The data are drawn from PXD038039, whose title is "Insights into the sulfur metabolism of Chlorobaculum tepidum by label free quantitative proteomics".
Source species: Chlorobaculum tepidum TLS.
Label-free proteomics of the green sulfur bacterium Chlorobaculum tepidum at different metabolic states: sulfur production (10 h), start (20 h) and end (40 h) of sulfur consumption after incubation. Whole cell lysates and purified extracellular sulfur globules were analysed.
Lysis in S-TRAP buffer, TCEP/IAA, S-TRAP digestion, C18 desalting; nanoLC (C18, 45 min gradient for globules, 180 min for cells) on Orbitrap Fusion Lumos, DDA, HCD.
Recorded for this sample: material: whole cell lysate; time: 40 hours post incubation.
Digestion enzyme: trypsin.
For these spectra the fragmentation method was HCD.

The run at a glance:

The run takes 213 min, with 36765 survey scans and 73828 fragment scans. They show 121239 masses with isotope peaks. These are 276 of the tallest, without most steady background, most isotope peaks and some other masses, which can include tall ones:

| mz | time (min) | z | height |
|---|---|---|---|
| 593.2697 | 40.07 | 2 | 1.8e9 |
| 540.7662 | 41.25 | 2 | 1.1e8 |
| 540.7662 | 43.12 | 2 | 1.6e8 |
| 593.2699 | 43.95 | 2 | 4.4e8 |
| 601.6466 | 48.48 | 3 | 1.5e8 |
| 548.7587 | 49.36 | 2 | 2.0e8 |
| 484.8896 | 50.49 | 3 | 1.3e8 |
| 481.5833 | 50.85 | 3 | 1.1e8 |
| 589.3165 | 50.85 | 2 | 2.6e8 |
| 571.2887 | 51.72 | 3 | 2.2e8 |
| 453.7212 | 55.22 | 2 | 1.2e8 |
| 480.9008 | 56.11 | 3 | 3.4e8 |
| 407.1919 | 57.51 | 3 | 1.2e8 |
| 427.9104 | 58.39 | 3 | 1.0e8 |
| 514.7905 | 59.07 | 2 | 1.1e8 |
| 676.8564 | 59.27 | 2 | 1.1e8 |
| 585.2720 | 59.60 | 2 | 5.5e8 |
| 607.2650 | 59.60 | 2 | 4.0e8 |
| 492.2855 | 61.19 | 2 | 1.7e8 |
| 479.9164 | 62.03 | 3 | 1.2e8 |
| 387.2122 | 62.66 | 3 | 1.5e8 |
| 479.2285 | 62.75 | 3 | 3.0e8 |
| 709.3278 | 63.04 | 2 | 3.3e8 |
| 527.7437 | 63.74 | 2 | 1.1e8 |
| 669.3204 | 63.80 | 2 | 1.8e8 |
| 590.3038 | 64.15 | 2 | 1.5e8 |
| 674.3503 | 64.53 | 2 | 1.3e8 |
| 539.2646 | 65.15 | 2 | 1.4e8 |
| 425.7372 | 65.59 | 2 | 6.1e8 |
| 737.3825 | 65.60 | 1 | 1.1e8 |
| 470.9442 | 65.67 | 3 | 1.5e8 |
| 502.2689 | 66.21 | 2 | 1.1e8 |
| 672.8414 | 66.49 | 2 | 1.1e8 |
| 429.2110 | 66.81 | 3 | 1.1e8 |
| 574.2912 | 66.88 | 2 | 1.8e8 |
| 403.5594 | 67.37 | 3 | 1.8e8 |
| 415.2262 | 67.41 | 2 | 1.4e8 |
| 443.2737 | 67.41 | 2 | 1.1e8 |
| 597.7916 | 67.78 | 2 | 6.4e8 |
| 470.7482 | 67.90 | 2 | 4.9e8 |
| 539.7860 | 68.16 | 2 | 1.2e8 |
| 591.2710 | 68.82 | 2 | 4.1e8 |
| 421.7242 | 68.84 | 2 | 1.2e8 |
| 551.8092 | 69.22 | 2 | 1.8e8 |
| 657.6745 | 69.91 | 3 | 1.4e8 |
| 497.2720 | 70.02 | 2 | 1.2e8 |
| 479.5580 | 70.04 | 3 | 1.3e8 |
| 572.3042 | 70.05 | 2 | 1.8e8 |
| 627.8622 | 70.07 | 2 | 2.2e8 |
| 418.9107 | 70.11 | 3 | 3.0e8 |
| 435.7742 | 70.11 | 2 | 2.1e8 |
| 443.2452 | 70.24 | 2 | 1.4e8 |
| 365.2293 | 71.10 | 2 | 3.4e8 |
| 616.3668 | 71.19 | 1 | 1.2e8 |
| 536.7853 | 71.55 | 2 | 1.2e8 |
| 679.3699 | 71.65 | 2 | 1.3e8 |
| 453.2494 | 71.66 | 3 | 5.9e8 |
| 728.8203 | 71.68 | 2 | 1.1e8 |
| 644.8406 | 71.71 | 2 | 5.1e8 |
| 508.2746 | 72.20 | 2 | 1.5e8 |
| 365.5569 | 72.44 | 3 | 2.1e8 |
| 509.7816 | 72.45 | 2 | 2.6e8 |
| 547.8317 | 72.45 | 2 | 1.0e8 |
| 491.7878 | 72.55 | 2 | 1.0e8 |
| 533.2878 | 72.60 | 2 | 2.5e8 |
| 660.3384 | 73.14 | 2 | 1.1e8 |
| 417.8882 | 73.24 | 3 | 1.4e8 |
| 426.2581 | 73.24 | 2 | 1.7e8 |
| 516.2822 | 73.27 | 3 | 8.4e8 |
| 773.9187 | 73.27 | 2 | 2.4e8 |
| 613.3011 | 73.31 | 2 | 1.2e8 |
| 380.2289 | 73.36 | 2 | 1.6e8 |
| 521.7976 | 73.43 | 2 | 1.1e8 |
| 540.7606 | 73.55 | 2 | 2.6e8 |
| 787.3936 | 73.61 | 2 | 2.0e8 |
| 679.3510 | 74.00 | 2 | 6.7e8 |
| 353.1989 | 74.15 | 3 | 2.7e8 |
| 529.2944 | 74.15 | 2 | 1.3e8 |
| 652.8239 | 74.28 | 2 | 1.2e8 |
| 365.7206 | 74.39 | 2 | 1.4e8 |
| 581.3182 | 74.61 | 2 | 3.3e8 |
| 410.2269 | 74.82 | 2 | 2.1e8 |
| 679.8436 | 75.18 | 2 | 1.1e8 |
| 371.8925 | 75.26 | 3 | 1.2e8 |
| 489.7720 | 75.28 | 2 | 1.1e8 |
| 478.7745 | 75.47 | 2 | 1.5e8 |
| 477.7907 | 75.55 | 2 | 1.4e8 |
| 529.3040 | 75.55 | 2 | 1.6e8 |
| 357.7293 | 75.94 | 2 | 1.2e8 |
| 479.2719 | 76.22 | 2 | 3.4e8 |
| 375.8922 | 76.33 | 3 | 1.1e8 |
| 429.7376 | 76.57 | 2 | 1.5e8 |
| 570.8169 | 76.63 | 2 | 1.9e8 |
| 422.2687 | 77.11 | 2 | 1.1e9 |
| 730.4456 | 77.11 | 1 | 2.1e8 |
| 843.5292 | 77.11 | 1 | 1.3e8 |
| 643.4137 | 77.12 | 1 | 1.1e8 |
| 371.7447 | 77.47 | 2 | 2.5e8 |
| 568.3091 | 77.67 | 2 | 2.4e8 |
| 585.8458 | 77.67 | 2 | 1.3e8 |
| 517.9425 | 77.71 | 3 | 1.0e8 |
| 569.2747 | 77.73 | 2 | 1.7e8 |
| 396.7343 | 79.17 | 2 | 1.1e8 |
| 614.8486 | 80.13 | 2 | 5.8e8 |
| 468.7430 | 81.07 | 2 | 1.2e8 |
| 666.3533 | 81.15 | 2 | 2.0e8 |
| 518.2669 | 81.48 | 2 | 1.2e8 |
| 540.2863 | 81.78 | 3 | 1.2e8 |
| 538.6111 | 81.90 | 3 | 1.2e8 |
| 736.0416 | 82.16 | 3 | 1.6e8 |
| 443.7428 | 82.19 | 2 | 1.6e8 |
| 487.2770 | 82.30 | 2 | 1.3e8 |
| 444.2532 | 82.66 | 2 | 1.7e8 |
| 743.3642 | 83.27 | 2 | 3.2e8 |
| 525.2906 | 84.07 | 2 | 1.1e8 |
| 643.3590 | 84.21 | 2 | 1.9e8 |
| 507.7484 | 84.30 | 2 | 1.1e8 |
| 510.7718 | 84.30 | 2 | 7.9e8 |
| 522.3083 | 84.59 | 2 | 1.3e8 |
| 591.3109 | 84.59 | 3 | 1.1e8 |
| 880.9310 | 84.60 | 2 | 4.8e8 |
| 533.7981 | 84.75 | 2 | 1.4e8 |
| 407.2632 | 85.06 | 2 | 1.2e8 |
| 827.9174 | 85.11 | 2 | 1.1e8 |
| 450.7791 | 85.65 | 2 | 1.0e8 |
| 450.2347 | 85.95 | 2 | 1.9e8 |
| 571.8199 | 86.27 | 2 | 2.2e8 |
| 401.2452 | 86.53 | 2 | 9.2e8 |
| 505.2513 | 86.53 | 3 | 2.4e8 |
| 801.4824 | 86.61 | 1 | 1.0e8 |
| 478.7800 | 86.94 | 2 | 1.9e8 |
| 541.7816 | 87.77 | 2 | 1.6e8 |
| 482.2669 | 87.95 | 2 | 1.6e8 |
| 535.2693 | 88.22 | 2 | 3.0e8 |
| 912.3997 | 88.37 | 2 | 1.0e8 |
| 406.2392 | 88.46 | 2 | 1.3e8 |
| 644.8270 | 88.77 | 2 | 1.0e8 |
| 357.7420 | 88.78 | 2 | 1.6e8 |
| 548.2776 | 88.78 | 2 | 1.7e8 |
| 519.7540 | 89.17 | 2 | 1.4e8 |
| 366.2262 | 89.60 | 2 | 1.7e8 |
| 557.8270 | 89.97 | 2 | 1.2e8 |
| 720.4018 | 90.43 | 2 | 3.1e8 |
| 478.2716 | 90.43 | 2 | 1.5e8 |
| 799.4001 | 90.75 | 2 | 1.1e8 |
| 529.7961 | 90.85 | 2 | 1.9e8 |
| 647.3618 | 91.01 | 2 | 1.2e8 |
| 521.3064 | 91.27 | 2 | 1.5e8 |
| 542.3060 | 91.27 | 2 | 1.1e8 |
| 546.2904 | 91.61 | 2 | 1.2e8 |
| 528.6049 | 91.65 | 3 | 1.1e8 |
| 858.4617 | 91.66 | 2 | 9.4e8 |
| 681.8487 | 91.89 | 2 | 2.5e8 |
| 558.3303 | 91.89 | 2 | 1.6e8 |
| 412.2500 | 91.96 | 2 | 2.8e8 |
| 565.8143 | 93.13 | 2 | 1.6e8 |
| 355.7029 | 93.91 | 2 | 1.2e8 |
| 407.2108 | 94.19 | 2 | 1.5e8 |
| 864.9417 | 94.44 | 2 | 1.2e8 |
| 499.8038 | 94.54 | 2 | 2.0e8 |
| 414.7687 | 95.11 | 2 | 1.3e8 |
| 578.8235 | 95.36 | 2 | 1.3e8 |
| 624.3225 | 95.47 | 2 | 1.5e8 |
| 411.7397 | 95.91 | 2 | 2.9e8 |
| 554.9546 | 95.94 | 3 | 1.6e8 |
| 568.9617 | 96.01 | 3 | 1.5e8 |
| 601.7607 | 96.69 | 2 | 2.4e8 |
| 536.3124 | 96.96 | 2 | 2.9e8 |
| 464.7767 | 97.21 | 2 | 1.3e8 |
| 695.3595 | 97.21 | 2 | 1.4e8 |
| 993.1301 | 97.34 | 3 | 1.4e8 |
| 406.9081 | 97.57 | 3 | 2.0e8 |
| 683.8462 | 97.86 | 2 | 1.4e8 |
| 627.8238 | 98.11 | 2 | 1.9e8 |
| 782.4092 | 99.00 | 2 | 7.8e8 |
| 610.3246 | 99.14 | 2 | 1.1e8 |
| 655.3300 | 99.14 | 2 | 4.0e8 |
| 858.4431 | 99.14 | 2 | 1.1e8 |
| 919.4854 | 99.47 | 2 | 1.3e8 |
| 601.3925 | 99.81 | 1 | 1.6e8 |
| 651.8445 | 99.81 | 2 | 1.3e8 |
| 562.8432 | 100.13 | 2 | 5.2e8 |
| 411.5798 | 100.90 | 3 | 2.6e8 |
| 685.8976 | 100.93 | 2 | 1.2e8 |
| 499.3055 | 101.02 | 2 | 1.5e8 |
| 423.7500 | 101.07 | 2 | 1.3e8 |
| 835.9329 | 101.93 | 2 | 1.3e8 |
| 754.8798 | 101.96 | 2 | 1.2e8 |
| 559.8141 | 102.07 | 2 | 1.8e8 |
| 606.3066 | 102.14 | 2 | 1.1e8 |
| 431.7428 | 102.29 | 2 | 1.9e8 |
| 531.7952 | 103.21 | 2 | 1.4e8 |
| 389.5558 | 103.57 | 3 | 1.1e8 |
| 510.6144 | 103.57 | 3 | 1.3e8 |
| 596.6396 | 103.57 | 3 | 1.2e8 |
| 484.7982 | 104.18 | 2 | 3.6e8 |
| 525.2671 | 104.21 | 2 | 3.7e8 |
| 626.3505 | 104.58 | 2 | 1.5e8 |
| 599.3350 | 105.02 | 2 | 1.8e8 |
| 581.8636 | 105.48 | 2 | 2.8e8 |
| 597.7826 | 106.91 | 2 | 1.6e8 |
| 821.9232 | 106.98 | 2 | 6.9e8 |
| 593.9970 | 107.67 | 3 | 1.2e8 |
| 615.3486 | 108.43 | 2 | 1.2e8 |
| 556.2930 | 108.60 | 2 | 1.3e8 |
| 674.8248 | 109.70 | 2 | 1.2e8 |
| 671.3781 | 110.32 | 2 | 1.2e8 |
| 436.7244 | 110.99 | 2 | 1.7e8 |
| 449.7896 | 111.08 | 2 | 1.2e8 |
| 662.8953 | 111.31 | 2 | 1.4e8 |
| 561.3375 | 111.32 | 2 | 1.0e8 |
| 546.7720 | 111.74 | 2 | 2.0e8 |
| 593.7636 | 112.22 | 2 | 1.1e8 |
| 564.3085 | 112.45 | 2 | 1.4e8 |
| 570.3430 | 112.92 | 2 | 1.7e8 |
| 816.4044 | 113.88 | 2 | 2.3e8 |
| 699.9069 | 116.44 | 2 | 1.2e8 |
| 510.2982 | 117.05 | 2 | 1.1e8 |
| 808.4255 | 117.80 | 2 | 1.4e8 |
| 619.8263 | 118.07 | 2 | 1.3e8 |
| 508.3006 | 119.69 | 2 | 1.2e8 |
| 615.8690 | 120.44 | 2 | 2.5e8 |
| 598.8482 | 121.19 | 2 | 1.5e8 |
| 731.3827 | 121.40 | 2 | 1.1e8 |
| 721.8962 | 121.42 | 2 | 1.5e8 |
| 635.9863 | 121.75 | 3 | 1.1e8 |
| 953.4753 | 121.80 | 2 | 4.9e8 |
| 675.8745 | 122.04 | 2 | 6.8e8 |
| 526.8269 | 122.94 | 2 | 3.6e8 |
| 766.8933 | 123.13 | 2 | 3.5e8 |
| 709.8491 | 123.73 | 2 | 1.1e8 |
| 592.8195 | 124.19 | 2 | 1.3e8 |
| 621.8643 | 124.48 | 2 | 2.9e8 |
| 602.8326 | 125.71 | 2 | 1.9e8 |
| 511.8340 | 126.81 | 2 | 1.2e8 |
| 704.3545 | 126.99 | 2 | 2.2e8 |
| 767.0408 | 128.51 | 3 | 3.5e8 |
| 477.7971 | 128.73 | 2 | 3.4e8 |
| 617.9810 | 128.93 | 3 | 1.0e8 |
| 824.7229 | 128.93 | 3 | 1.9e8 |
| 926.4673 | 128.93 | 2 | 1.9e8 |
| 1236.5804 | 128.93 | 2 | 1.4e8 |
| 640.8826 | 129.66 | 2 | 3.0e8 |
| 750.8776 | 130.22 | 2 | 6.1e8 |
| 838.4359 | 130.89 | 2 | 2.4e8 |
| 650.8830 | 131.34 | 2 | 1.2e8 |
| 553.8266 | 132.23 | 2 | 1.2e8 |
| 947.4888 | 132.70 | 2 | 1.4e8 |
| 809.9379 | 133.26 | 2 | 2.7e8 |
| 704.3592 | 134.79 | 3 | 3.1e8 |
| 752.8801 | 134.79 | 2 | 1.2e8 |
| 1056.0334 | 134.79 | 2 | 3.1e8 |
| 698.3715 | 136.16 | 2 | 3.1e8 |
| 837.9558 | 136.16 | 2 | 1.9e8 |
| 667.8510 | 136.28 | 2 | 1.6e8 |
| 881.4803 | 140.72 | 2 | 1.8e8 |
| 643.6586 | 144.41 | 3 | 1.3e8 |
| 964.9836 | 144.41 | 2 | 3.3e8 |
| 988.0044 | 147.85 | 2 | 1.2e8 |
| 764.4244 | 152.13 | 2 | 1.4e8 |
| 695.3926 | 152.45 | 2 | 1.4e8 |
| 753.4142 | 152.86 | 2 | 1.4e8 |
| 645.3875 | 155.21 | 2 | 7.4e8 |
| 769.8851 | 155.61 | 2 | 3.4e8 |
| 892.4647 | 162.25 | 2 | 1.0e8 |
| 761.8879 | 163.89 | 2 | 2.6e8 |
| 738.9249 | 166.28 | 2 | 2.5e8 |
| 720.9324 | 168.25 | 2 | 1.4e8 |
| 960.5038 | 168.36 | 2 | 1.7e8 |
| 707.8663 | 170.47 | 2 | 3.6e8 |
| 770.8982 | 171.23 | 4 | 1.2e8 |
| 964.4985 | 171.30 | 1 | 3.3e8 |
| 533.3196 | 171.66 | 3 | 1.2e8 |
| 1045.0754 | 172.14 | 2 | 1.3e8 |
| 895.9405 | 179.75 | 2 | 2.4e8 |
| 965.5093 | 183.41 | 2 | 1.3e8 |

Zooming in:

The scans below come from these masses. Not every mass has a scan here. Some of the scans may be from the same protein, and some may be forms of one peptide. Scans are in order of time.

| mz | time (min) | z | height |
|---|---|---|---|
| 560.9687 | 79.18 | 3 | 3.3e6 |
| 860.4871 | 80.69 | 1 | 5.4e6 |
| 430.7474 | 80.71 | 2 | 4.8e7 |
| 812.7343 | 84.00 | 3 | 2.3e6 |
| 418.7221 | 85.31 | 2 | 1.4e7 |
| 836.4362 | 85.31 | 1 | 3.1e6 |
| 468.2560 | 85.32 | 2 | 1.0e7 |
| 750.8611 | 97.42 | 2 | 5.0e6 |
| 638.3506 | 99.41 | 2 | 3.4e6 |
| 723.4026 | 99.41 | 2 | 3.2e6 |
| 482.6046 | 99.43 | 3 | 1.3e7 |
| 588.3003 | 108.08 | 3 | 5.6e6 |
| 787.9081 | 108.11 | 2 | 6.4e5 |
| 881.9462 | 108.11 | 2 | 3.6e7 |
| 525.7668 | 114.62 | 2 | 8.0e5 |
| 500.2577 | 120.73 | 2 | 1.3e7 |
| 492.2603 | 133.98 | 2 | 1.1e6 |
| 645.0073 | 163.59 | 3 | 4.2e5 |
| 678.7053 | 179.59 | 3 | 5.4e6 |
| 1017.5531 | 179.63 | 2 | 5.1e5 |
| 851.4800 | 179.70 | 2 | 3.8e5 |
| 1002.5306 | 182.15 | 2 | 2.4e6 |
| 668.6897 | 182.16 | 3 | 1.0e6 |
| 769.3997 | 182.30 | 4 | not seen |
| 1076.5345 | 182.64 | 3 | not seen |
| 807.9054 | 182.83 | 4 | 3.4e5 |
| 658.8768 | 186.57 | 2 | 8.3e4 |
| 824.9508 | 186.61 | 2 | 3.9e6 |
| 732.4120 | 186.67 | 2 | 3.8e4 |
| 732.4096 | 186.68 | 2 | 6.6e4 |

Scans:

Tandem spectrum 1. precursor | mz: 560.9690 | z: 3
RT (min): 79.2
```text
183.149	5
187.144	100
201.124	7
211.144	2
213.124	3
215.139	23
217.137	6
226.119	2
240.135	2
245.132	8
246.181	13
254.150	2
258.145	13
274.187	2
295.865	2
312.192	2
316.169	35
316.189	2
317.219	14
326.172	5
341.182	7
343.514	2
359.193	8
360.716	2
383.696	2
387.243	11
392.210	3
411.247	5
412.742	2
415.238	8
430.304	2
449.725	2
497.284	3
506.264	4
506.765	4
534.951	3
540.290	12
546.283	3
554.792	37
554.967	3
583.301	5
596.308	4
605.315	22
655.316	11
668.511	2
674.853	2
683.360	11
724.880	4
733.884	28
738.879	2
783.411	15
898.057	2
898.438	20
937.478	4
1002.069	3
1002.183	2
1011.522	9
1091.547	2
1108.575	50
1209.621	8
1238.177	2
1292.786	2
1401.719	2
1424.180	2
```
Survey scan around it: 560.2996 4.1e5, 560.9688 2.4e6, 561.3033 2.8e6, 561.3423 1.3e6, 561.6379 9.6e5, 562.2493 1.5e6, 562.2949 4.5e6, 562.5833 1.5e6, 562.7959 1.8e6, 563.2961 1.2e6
Best match: TLTGVTPLDKDEHVR (99%)
Protein: DNA repair protein RecN (recN, Q8KC12)
Marked peaks: 274.187: y2, 411.247: y3, 540.290: y4, 655.316: y5, 783.411: y6, 392.210: y6(2+), 898.438: y7, 449.725: y7(2+), 1011.522: y8, 506.264: y8(2+), 1108.575: y9, 554.792: y9(2+), 1209.621: y10, 605.315: y10(2+), 683.360: y12(2+), 733.884: y13(2+), 215.139: b2, 316.189: b3, 383.696: y6-17(2+), 1091.547: y9-17, 546.283: y9-17(2+), 596.308: y10-18(2+), 674.853: y12-17(2+), 724.880: y13-18(2+), 187.144: a2, 554.967: p-18(3+), 183.149: PL-28 internal, 201.124: VT internal, 211.144: PL internal, 240.135: TGV-18 internal, 258.145: TGV internal, 312.192: TPL internal, 326.172: PLD internal, 359.193: TGVT internal, 506.765: y8(2+) M+1

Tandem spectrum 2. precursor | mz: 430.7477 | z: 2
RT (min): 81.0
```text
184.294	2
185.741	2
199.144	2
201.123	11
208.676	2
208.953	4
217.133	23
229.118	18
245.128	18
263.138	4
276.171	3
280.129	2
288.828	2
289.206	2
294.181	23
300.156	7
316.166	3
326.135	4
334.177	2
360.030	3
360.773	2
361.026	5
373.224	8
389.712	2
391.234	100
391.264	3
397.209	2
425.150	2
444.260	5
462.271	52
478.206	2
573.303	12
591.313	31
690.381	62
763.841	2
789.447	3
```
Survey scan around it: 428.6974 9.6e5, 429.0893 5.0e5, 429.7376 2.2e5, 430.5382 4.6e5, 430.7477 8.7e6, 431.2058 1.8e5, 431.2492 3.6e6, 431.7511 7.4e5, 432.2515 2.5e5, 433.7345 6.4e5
Best match: AVVEAPFK (99%)
Protein: Transcription termination/antitermination protein NusG (nusG, Q8KG20)
Marked peaks: 294.181: y2, 391.234: y3, 462.271: y4, 591.313: y5, 690.381: y6, 789.447: y7, 276.171: y2-18, 373.224: y3-18, 444.260: y4-18, 573.303: y5-18, 199.144: VV internal, 201.123: VE-28 internal, 217.133: PF-28 internal, 229.118: VE internal, 245.128: PF internal, 300.156: VEA internal, 316.166: APF internal, 397.209: VEAP internal

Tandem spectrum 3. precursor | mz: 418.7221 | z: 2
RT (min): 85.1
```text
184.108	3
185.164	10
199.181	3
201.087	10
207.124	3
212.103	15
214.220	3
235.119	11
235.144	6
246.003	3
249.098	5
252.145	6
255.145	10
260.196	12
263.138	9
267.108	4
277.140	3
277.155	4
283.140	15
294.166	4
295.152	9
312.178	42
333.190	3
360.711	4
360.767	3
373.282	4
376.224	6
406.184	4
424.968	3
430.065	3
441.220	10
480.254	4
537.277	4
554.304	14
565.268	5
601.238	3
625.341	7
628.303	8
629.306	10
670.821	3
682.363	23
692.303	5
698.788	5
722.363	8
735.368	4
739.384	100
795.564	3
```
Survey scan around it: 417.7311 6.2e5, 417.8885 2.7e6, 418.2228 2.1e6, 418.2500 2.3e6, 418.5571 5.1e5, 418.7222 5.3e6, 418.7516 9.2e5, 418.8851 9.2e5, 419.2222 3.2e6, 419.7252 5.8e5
Best match: PGGAIEHR (99%)
Protein: Transcription termination/antitermination protein NusG (nusG, Q8KG20)
Marked peaks: 312.178: y2, 441.220: y3, 554.304: y4, 625.341: y5, 682.363: y6, 739.384: y7, 212.103: b3, 283.140: b4, 294.166: y2-18, 295.152: y2-17, 537.277: y4-17, 722.363: y7-17, 184.108: a3, 255.145: a4, 249.098: EH-18 internal, 267.108: EH internal

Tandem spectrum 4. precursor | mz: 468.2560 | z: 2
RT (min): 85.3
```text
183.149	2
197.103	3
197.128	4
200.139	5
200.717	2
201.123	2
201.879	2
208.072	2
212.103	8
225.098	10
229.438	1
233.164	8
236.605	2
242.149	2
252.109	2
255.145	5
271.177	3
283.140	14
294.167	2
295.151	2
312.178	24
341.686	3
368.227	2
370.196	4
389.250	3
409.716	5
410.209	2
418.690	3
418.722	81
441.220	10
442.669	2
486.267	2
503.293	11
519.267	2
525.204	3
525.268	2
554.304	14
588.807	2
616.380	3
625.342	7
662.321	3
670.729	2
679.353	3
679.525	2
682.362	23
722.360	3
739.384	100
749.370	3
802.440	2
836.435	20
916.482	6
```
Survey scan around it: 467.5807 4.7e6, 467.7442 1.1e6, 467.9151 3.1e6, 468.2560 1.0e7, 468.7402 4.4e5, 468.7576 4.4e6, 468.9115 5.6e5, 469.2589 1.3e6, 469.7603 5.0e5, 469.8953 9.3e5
Compared with scan 3, this peptide measures about 99.07 Da heavier. Shared peaks include scan 3's y2, y3, y4, y5, y6 and y7.
Best match: VPGGAIEHR (99%)
Protein: Transcription termination/antitermination protein NusG (nusG, Q8KG20)
Marked peaks: 312.178: y2, 441.220: y3, 554.304: y4, 625.342: y5, 682.362: y6, 341.686: y6(2+), 739.384: y7, 370.196: y7(2+), 836.435: y8, 418.722: y8(2+), 197.128: b2, 294.167: y2-18, 295.151: y2-17, 722.360: y7-17, 409.716: y8-18(2+), 410.209: y8-17(2+), 212.103: PGG internal, 242.149: GAI internal, 283.140: PGGA internal, 525.268: PGGAIE internal

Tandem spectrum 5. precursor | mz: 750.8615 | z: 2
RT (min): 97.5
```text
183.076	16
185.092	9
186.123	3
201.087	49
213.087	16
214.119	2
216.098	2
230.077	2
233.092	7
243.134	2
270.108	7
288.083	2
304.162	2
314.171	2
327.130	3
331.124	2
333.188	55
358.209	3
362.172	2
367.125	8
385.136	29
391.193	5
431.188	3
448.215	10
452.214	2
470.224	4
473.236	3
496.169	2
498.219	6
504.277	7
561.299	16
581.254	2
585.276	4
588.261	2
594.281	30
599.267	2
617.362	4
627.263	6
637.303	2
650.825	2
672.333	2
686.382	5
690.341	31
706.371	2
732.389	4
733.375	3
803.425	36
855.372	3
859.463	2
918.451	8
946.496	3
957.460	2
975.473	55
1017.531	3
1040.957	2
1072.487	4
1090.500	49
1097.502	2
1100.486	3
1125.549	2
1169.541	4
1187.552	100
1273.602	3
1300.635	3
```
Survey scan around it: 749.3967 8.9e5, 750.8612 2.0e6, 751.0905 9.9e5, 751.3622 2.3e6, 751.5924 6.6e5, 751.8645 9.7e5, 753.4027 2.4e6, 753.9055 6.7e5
Best match: EALPDGDIEIDGTR (99%)
Protein: DNA repair protein RecN (recN, Q8KC12)
Marked peaks: 333.188: y3, 448.215: y4, 561.299: y5, 690.341: y6, 803.425: y7, 918.451: y8, 975.473: y9, 1090.500: y10, 1187.552: y11, 594.281: y11(2+), 1300.635: y12, 650.825: y12(2+), 201.087: b2, 314.171: b3, 431.188: y4-17, 672.333: y6-18, 957.460: y9-18, 1072.487: y10-18, 1169.541: y11-18, 585.276: y11-18(2+), 183.076: b2-18, 185.092: PD-28 internal, 213.087: PD internal, 243.134: IE internal, 270.108: PDG internal, 288.083: DGD internal, 385.136: PDGD internal, 498.219: PDGDI internal, 627.263: PDGDIE internal

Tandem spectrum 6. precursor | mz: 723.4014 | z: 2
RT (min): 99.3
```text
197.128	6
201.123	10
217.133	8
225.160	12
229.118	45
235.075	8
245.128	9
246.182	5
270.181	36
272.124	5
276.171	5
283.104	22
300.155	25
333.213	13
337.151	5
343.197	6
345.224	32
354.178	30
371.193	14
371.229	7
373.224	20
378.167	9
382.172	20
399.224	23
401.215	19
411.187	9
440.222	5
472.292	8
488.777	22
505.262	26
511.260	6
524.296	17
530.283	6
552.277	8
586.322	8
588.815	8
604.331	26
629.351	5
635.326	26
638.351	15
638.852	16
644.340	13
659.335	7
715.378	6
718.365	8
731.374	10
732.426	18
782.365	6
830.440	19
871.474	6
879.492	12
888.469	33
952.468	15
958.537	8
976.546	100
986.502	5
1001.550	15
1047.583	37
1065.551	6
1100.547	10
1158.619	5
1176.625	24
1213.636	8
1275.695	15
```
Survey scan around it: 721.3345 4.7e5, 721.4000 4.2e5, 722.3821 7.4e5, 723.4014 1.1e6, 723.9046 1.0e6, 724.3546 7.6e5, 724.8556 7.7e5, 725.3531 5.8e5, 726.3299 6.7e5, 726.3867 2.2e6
Relative to scan 2, this peptide measures about 585.31 Da heavier. Shifted by that mass: scan 2's y2 to 879.492 (y8 here), y3 to 976.546 (y9 here), y4 to 1047.583 (y10 here), y5 to 1176.625 (y11 here), y6 to 1275.695 (y12 here).
Best match: AVVEAPFKVGDSVK (99%)
Protein: Transcription termination/antitermination protein NusG (nusG, Q8KG20)
Marked peaks: 246.182: y2, 333.213: y3, 505.262: y5, 604.331: y6, 732.426: y7, 879.492: y8, 976.546: y9, 488.777: y9(2+), 1047.583: y10, 524.296: y10(2+), 1176.625: y11, 588.815: y11(2+), 1275.695: y12, 638.351: y12(2+), 270.181: b3, 399.224: b4, 586.322: y6-18, 958.537: y9-18, 1158.619: y11-18, 629.351: y12-18(2+), 371.229: a4, 201.123: VE-28 internal, 217.133: PF-28 internal, 229.118: VE internal, 245.128: PF internal, 272.124: VGD internal, 276.171: FK internal, 300.155: VEA internal, 373.224: PFK internal, 472.292: PFKV internal, 644.340: PFKVGD internal, 638.852: y12(2+) M+1

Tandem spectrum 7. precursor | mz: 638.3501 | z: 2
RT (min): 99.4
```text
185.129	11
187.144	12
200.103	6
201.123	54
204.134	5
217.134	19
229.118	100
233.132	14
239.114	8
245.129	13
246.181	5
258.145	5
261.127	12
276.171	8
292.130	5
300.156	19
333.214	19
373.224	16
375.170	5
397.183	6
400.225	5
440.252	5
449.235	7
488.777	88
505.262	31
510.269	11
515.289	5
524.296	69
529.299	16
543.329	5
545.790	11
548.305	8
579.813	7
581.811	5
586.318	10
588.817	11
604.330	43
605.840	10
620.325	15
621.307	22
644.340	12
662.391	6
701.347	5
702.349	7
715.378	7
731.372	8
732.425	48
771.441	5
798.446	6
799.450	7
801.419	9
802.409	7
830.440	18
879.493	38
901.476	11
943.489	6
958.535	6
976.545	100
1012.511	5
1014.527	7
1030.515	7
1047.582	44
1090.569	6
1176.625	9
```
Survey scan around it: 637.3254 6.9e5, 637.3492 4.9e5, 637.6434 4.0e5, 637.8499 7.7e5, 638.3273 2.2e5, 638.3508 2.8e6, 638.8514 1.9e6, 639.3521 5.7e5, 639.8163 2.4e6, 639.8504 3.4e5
Against scan 6, this peptide measures about 170.10 Da lighter. The two peak together, so the shorter may have broken off the longer in the ion source. Shared peaks include that scan's y7, y8, y9, y9(2+), y10, y10(2+), y11 and y11(2+). Shifted by that mass: that scan's b4 to 229.118 (b2 here).
Best match: VEAPFKVGDSVK (99%)
Protein: Transcription termination/antitermination protein NusG (nusG, Q8KG20)
Marked peaks: 246.181: y2, 333.214: y3, 505.262: y5, 604.330: y6, 732.425: y7, 879.493: y8, 440.252: y8(2+), 976.545: y9, 488.777: y9(2+), 1047.582: y10, 524.296: y10(2+), 1176.625: y11, 588.817: y11(2+), 229.118: b2, 300.156: b3, 771.441: b7, 943.489: b9, 1030.515: b10, 586.318: y6-18, 958.535: y9-18, 515.289: y10-18(2+), 579.813: y11-18(2+), 1012.511: b10-18, 201.123: a2, 217.134: PF-28 internal, 245.129: PF internal, 276.171: FK internal, 373.224: PFK internal, 644.340: PFKVGD internal

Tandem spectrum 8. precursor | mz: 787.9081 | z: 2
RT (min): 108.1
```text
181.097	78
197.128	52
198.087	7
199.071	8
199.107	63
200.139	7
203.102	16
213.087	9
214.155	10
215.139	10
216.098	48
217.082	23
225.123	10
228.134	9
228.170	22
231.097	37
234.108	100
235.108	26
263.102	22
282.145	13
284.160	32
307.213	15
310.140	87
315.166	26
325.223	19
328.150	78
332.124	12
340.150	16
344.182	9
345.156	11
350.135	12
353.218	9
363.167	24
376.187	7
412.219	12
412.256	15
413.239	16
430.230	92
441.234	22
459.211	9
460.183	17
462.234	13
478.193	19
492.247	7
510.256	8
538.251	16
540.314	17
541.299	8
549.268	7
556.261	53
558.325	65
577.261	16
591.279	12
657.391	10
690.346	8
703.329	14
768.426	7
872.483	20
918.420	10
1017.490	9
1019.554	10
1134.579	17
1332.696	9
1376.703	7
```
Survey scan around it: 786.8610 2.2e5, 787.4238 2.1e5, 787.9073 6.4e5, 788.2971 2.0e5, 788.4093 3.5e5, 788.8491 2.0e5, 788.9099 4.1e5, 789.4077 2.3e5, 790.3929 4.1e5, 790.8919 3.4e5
Best match: PTELDFSQVKPVSQ (99%)
Protein: Transcription termination/antitermination protein NusG (nusG, Q8KG20)
Marked peaks: 234.108: y2, 430.230: y4, 558.325: y5, 657.391: y6, 872.483: y8, 1019.554: y9, 1134.579: y10, 1376.703: y12, 199.107: b2, 328.150: b3, 441.234: b4, 556.261: b5, 703.329: b6, 918.420: b8, 1017.490: b9, 216.098: y2-18, 217.082: y2-17, 315.166: y3-18, 412.219: y4-18, 540.314: y5-18, 541.299: y5-17, 768.426: y7-17, 181.097: b2-18, 310.140: b3-18, 538.251: b5-18, 413.239: a4, 197.128: PV internal, 200.139: QV-28 internal, 203.102: TE-28 internal, 213.087: TE-18 internal, 228.134: QV internal, 228.170: VK internal, 231.097: TE internal, 235.108: FS internal, 263.102: DF internal, 284.160: PVS internal, 325.223: VKP internal, 332.124: DFS-18 internal, 344.182: TEL internal, 345.156: FSQ-18 internal, 350.135: DFS internal, 363.167: FSQ internal, 376.187: LDF internal, 412.256: KPVS internal, 459.211: TELD internal, 462.234: FSQV internal, 478.193: DFSQ internal

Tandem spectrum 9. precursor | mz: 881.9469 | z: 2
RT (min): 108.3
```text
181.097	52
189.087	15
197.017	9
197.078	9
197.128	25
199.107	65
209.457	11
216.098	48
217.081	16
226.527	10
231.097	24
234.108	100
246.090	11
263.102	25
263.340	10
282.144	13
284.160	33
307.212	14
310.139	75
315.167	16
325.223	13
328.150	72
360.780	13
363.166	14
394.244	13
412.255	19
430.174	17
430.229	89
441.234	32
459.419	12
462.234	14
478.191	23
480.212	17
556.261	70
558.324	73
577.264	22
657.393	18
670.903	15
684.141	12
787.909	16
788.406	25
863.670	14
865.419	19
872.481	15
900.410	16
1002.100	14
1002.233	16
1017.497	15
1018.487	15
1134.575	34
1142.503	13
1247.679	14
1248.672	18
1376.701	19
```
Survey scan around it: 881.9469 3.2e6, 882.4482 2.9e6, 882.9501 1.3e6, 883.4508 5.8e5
Relative to scan 8, this peptide measures about 188.08 Da heavier. The two peak together, so the shorter may have broken off the longer in the ion source. The peaks in common include scan 8's y2, y4, y5, y6, y8, y10 and y12.
Best match: STPTELDFSQVKPVSQ (99%)
Protein: Transcription termination/antitermination protein NusG (nusG, Q8KG20)
Marked peaks: 234.108: y2, 430.229: y4, 558.324: y5, 657.393: y6, 872.481: y8, 1134.575: y10, 1376.701: y12, 787.909: y14(2+), 189.087: b2, 216.098: y2-18, 217.081: y2-17, 315.167: y3-18, 284.160: PVS internal, 310.139: PTE-18 internal, 325.223: VKP internal, 328.150: PTE internal, 363.166: FSQ internal, 412.255: KPVS internal, 441.234: PTEL internal, 462.234: FSQV internal, 478.191: DFSQ internal, 556.261: PTELD internal, 788.406: y14(2+) M+1

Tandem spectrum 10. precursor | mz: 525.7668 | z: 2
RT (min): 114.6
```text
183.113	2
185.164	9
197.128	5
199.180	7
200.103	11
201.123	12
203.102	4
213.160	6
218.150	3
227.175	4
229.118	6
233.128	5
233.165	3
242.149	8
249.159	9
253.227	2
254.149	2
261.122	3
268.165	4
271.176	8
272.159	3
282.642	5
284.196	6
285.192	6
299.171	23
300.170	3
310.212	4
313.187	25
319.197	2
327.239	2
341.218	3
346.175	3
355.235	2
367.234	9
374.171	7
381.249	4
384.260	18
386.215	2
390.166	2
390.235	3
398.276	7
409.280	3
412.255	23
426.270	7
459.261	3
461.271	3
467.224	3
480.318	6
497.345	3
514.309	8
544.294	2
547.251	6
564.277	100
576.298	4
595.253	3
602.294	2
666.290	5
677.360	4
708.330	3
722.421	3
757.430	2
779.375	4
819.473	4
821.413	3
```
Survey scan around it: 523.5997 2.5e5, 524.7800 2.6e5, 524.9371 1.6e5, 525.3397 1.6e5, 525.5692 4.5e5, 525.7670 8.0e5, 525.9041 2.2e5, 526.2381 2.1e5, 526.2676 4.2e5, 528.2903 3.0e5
Best match: [Gln->pyro-Glu]-QVYIPYER (90%)
Protein: Transcription termination/antitermination protein NusG (nusG, Q8KG20)
Marked peaks: 467.224: y3, 564.277: y4, 282.642: y4(2+), 677.360: y5, 374.171: b3, 547.251: y4-17, 183.113: a2, 346.175: a3, 390.166: PYE internal
Further peaks fit a co-eluting peptide: TGLLAWM[Oxidation]DK/2 at m/z 525.77, with 272.159: b3, 595.253: y4, 666.290: y5, 779.375: y6

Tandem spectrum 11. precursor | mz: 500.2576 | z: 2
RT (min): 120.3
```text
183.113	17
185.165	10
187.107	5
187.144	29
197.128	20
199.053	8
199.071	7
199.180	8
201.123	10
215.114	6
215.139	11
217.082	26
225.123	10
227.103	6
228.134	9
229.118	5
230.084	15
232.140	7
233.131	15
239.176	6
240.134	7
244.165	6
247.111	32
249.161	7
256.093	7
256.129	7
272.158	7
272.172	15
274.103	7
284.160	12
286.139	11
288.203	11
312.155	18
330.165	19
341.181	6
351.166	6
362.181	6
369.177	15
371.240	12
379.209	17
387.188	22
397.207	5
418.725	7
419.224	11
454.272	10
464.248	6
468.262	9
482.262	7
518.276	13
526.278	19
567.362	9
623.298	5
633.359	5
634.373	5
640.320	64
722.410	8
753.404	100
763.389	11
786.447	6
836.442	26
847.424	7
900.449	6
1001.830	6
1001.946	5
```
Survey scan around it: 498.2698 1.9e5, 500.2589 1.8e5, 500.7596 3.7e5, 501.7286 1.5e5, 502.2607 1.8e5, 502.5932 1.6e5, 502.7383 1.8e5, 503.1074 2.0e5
Best match: VM[Oxidation]INFFGR (99%)
Protein: Transcription termination/antitermination protein NusG (nusG, Q8KG20)
Marked peaks: 232.140: y2, 379.209: y3, 526.278: y4, 640.320: y5, 753.404: y6, 900.449: y7, 247.111: b2, 215.114: y2-17, 362.181: y3-17, 623.298: y5-17, 836.442: y7-64, 183.113: b2-64, 468.262: p-64(2+)

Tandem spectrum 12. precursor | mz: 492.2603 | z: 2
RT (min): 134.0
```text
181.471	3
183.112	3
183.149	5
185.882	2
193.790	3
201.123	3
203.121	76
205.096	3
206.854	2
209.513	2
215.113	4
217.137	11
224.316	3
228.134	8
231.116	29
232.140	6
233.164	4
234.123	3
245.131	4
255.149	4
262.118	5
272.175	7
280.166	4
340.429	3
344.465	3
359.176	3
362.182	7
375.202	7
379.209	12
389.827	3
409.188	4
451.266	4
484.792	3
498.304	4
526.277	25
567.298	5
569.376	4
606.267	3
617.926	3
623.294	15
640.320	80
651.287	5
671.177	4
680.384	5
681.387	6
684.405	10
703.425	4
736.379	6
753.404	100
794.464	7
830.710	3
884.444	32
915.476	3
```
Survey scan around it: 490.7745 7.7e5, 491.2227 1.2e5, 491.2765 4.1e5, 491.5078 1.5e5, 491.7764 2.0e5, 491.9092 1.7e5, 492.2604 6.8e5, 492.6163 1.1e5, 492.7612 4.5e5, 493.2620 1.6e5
Against scan 11, this peptide measures about 15.99 Da lighter. The peaks in common include scan 11's y2, y3, y4, y5 and y6. Moved by the same mass: that scan's b2 to 231.116, y7 to 884.444.
Best match: VMINFFGR (99%)
Protein: Transcription termination/antitermination protein NusG (nusG, Q8KG20)
Marked peaks: 232.140: y2, 379.209: y3, 526.277: y4, 640.320: y5, 753.404: y6, 884.444: y7, 231.116: b2, 215.113: y2-17, 362.182: y3-17, 623.294: y5-17, 736.379: y6-17, 203.121: a2, 205.096: FG internal, 217.137: MI-28 internal, 228.134: IN internal, 234.123: NF-28 internal, 245.131: MI internal, 262.118: NF internal, 359.176: MIN internal, 375.202: INF internal, 409.188: NFF internal

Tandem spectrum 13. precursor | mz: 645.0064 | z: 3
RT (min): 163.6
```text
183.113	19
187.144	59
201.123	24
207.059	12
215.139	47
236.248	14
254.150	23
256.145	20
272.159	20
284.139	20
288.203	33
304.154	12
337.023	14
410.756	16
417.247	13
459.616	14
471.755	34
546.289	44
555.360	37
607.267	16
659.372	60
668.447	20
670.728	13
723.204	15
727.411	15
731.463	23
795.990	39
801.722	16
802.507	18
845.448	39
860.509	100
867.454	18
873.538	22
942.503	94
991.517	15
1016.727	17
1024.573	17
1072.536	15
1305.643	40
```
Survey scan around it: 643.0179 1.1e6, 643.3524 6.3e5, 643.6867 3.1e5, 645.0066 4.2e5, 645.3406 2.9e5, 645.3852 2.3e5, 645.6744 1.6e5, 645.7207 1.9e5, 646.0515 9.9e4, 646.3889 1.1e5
Best match: LSAIDKSFEPWLEELR (99%)
Protein: DNA repair protein RecN (recN, Q8KC12)
Marked peaks: 288.203: y2, 417.247: y3, 546.289: y4, 659.372: y5, 845.448: y6, 942.503: y7, 471.755: y7(2+), 1305.643: y10, 201.123: b2, 272.159: b3, 991.517: b9, 183.113: b2-18, 254.150: b3-18, 256.145: PW-28 internal, 284.139: PW internal
Further peaks fit a co-eluting peptide: TLEQVRPISIELGLIPR/3 at m/z 645.39, with 215.139: b2, 555.360: y5, 668.447: y6, 727.411: b6, 1024.573: b9

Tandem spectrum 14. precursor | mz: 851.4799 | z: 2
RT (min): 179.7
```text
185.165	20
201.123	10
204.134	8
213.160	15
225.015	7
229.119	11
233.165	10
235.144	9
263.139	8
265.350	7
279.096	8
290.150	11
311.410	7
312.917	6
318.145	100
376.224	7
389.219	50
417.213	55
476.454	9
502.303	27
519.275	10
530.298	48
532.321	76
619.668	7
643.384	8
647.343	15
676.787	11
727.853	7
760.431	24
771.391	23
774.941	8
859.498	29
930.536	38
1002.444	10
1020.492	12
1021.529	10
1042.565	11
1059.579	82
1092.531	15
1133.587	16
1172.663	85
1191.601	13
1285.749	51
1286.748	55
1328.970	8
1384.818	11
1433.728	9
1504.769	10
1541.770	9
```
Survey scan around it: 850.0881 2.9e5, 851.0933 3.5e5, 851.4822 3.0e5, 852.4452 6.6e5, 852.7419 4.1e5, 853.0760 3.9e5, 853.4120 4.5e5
Best match: PGYVLIEAVLDKQTR (99%)
Protein: Transcription termination/antitermination protein NusG (nusG, Q8KG20)
Marked peaks: 532.321: y4, 647.343: y5, 760.431: y6, 859.498: y7, 930.536: y8, 1059.579: y9, 1172.663: y10, 1285.749: y11, 1384.818: y12, 318.145: b3, 417.213: b4, 530.298: b5, 643.384: b6, 290.150: a3, 389.219: a4, 502.303: a5, 185.165: VL-28 internal, 201.123: LD-28 internal, 213.160: VL internal, 229.119: LD internal, 235.144: YV-28 internal, 263.139: YV internal, 376.224: YVL internal, 1286.748: y11 M+1

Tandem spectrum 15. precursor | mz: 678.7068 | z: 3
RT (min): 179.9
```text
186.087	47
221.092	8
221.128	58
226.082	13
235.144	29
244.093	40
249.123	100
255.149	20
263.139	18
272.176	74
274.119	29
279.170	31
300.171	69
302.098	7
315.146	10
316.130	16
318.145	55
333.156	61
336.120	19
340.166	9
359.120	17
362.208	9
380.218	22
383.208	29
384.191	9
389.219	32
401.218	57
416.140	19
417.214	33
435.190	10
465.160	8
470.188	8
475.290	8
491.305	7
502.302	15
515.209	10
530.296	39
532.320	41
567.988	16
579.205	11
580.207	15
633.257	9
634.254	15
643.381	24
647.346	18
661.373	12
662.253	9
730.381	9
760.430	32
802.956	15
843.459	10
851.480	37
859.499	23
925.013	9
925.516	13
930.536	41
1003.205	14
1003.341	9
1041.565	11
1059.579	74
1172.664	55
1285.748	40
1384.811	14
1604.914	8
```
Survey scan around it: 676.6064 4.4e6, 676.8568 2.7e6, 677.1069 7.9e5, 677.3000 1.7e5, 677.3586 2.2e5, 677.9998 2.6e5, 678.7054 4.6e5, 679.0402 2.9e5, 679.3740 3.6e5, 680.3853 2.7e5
Relative to scan 14, the neutral mass is about 332.15 Da heavier. The peaks in common include that scan's y5, y6, y7, y8, y9, y10, y11 and y12.
Best match: NAFPGYVLIEAVLDKQTR (99%)
Protein: Transcription termination/antitermination protein NusG (nusG, Q8KG20)
Marked peaks: 532.320: y4, 647.346: y5, 760.430: y6, 859.499: y7, 930.536: y8, 1059.579: y9, 530.296: y9(2+), 1172.664: y10, 1285.748: y11, 643.381: y11(2+), 1384.811: y12, 1604.914: y14, 802.956: y14(2+), 851.480: y15(2+), 567.988: y15(3+), 925.013: y16(2+), 186.087: b2, 333.156: b3, 1041.565: y9-18, 315.146: b3-18, 316.130: b3-17, 318.145: PGY internal, 417.214: PGYV internal, 925.516: y16(2+) M+1

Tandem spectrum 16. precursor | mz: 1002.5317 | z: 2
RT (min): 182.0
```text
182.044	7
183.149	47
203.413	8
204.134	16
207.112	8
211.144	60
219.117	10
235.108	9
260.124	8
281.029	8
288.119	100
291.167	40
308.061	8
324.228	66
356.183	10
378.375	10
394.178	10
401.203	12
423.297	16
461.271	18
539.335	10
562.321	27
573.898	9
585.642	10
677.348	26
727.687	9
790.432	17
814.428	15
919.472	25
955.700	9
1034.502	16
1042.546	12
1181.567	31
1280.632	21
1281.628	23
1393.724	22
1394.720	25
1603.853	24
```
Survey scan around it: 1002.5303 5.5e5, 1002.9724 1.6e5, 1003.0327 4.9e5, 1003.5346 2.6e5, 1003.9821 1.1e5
Best match: SAELPILVFDEIDTGISGK (99%)
Protein: DNA repair protein RecN (recN, Q8KC12)
Marked peaks: 204.134: y2, 291.167: y3, 461.271: y5, 562.321: y6, 677.348: y7, 790.432: y8, 919.472: y9, 1034.502: y10, 1181.567: y11, 1280.632: y12, 1393.724: y13, 1603.853: y15, 288.119: b3, 401.203: b4, 260.124: a3, 183.149: LP-28 internal, 211.144: LP internal, 324.228: LPI internal, 423.297: PILV internal, 1281.628: y12 M+1, 1394.720: y13 M+1

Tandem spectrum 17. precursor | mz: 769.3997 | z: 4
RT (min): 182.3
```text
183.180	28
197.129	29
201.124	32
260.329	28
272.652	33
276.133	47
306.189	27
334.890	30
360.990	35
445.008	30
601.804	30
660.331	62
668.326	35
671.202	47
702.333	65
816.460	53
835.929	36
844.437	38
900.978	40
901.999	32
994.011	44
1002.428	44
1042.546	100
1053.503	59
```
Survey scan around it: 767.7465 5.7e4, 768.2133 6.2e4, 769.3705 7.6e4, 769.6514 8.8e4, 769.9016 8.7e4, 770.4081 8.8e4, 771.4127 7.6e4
Best match: LSAIDKSFEPWLEELRGATATVEELNR (60%); anything else (40%)
Protein: DNA repair protein RecN (recN, Q8KC12), if the peptide is right
Marked peaks: 660.331: y5, 844.437: y15(2+), 900.978: y16(2+), 994.011: y17(2+), 1042.546: y18(2+), 201.124: b2, 835.929: y15-17(2+)

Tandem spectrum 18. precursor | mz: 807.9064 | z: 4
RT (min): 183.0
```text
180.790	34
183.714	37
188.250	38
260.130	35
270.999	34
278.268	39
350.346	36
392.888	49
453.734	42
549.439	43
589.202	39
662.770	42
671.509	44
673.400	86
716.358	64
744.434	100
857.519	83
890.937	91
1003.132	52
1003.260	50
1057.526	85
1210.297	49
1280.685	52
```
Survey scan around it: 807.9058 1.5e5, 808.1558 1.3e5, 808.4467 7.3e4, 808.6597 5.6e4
Best match: NLIM[Oxidation]DIPSVMGFLGVDDNPTPLRPDEVEK with an M+1 precursor (30%); NLIMDIPSVM[Oxidation]GFLGVDDNPTPLRPDEVEK with an M+1 precursor (20%); anything else (50%)
Protein: Transcription termination/antitermination protein NusG (nusG, Q8KG20), if the peptide is right
Marked peaks, taking the likeliest candidate: 1280.685: y11, 890.937: y16(2+), 716.358: b6

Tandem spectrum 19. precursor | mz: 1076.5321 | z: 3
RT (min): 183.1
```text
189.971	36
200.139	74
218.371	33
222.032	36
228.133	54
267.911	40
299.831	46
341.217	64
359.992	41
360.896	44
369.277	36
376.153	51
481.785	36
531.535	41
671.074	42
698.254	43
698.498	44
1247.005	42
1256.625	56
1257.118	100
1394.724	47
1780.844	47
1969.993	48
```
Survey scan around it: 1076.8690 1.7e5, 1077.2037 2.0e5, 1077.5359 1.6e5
Best match: NLIM[Oxidation]DIPSVMGFLGVDDNPTPLRPDEVEK (50%); NLIMDIPSVM[Oxidation]GFLGVDDNPTPLRPDEVEK (10%); anything else (40%)
Protein: Transcription termination/antitermination protein NusG (nusG, Q8KG20), if the peptide is right
Marked peaks, taking the likeliest candidate: 1394.724: y12, 1780.844: y16, 228.133: b2, 341.217: b3, 1256.625: b23(2+), 200.139: a2, 376.153: IM[Oxidation]D internal, 1257.118: b23(2+) M+1

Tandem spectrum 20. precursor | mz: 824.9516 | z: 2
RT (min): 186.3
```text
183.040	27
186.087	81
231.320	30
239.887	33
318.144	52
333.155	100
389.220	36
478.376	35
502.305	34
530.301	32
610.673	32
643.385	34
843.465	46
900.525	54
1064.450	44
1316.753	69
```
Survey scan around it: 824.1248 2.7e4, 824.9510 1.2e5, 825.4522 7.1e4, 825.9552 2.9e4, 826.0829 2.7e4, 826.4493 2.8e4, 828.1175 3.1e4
Against scan 15, the neutral mass is about 385.21 Da lighter. The peaks in common include that scan's b2 and b3. Moved by the same mass: scan 15's y11 to 900.525 (y8 here).
Best match: NAFPGYVLIEAVLDK (60%); anything else (40%)
Protein: Transcription termination/antitermination protein NusG (nusG, Q8KG20), if the peptide is right
Marked peaks: 900.525: y8, 1316.753: y12, 186.087: b2, 333.155: b3, 318.144: PGY internal, 530.301: PGYVL internal, 643.385: PGYVLI internal

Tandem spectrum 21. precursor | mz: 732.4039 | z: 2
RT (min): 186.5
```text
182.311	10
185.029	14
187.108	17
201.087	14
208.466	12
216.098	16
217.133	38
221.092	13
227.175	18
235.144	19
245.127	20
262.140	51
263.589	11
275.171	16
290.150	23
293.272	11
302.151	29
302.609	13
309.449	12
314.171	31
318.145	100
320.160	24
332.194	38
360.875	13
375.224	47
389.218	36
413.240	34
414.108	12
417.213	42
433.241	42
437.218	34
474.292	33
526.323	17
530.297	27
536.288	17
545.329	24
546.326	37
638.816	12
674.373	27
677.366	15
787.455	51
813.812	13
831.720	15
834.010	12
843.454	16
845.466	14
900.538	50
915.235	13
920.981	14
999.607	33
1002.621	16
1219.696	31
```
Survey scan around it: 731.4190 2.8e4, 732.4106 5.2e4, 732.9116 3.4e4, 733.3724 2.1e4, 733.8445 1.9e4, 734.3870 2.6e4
Best match: FPGYVLIEAVLDK (90%)
Protein: Transcription termination/antitermination protein NusG (nusG, Q8KG20)
Marked peaks: 262.140: y2, 375.224: y3, 474.292: y4, 545.329: y5, 674.373: y6, 787.455: y7, 900.538: y8, 999.607: y9, 1219.696: y11, 245.127: b2, 302.151: b3, 677.366: b6, 217.133: a2, 314.171: IEA internal, 318.145: PGY internal, 320.160: GYV internal, 413.240: IEAV internal, 417.213: PGYV internal, 433.241: GYVL internal, 530.297: PGYVL internal

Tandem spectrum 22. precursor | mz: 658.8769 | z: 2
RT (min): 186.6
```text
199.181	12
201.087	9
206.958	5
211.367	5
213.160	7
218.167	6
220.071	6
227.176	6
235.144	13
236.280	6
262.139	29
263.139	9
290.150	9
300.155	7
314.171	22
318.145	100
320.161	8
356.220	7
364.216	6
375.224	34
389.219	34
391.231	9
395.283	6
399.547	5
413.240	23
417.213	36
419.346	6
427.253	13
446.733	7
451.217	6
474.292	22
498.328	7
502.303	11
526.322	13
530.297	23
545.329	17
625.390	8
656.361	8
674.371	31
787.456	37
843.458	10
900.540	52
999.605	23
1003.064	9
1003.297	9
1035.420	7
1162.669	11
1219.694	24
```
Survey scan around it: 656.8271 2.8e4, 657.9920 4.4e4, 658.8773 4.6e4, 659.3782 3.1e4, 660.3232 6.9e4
Compared with scan 21, this peptide measures about 147.05 Da lighter. Shared peaks include that scan's y3, y4, y5, y6, y7, y8, y9 and y11.
Best match: PGYVLIEAVLDK (99%)
Protein: Transcription termination/antitermination protein NusG (nusG, Q8KG20)
Marked peaks: 262.139: y2, 375.224: y3, 474.292: y4, 545.329: y5, 674.371: y6, 787.456: y7, 900.540: y8, 999.605: y9, 1162.669: y10, 1219.694: y11, 318.145: b3, 417.213: b4, 530.297: b5, 843.458: b8, 656.361: y6-18, 290.150: a3, 389.219: a4, 502.303: a5, 199.181: LI-28 internal, 201.087: EA internal, 213.160: VL internal, 227.176: LI internal, 235.144: YV-28 internal, 263.139: YV internal, 300.155: EAV internal, 314.171: IEA internal, 320.161: GYV internal, 356.220: LIE internal, 413.240: IEAV internal, 427.253: LIEA internal

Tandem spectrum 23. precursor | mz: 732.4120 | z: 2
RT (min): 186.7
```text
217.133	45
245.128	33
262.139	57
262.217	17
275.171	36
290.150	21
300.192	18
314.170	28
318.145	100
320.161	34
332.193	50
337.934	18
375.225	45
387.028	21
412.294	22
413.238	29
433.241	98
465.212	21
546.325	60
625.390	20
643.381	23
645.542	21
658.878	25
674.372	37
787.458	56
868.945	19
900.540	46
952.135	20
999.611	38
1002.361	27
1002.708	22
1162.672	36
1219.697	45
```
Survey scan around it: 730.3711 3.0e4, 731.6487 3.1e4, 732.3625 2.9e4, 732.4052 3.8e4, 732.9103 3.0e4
Same precursor as scan 21 and at about the same time. The peaks in common include scan 21's b2, y2, y3, y6, y7, y8, y9 and y11.
Best match: FPGYVLIEAVLDK (99%)
Protein: Transcription termination/antitermination protein NusG (nusG, Q8KG20)
Marked peaks: 262.139: y2, 375.225: y3, 674.372: y6, 787.458: y7, 900.540: y8, 999.611: y9, 1162.672: y10, 1219.697: y11, 658.878: y12(2+), 245.128: b2, 465.212: b4, 217.133: a2, 314.170: IEA internal, 318.145: PGY internal, 320.161: GYV internal, 413.238: IEAV internal, 643.381: PGYVLI internal

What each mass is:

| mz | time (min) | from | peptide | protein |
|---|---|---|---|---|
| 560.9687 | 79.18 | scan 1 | TLTGVTPLDKDEHVR | recN |
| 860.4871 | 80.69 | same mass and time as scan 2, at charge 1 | AVVEAPFK | nusG |
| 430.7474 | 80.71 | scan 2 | AVVEAPFK | nusG |
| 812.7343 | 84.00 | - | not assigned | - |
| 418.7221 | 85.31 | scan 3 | PGGAIEHR | nusG |
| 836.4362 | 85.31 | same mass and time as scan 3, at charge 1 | PGGAIEHR | nusG |
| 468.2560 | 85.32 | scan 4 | VPGGAIEHR | nusG |
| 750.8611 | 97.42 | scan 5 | EALPDGDIEIDGTR | recN |
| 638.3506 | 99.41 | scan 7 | VEAPFKVGDSVK | nusG |
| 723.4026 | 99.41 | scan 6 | AVVEAPFKVGDSVK | nusG |
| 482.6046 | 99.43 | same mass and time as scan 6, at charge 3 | AVVEAPFKVGDSVK | nusG |
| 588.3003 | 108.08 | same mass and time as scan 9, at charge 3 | STPTELDFSQVKPVSQ | nusG |
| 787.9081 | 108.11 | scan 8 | PTELDFSQVKPVSQ | nusG |
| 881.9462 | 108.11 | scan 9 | STPTELDFSQVKPVSQ | nusG |
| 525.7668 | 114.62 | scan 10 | [Gln->pyro-Glu]-QVYIPYER | nusG |
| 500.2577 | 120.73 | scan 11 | VM[Oxidation]INFFGR | nusG |
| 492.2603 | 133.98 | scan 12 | VMINFFGR | nusG |
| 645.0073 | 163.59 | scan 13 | LSAIDKSFEPWLEELR | recN |
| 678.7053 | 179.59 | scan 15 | NAFPGYVLIEAVLDKQTR | nusG |
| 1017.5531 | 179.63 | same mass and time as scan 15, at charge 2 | NAFPGYVLIEAVLDKQTR | nusG |
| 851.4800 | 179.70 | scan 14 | PGYVLIEAVLDKQTR | nusG |
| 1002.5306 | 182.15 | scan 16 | SAELPILVFDEIDTGISGK | recN |
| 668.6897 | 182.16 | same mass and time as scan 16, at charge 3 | SAELPILVFDEIDTGISGK | recN |
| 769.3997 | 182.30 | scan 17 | LSAIDKSFEPWLEELRGATATVEELNR (uncertain) | recN, if the peptide is right |
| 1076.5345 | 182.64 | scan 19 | NLIM[Oxidation]DIPSVMGFLGVDDNPTPLRPDEVEK (only a guess) | nusG, if the peptide is right |
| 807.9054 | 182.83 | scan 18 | NLIM[Oxidation]DIPSVMGFLGVDDNPTPLRPDEVEK with an M+1 precursor (only a guess) | nusG, if the peptide is right |
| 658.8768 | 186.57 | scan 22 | PGYVLIEAVLDK | nusG |
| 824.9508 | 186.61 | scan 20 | NAFPGYVLIEAVLDK (uncertain) | nusG, if the peptide is right |
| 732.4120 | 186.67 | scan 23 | FPGYVLIEAVLDK | nusG |
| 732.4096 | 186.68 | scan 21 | FPGYVLIEAVLDK | nusG |

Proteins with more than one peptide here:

- Scans 1, 5, 13 and 16: 4 peptides of DNA repair protein RecN (recN, Q8KC12). These scans cover residues 255-270, 399-412, 461-479 and 525-539 of its 568 residues. Scan 17 may belong here too.
- Scans 2, 3, 4, 6, 7, 8, 9, 10, 11, 12, 14, 15, 21, 22 and 23: 13 peptides of Transcription termination/antitermination protein NusG (nusG, Q8KG20). These scans cover residues 50-57, 72-89, 121-143 and 168-191 of its 191 residues. Scans 18, 19 and 20 may belong here too.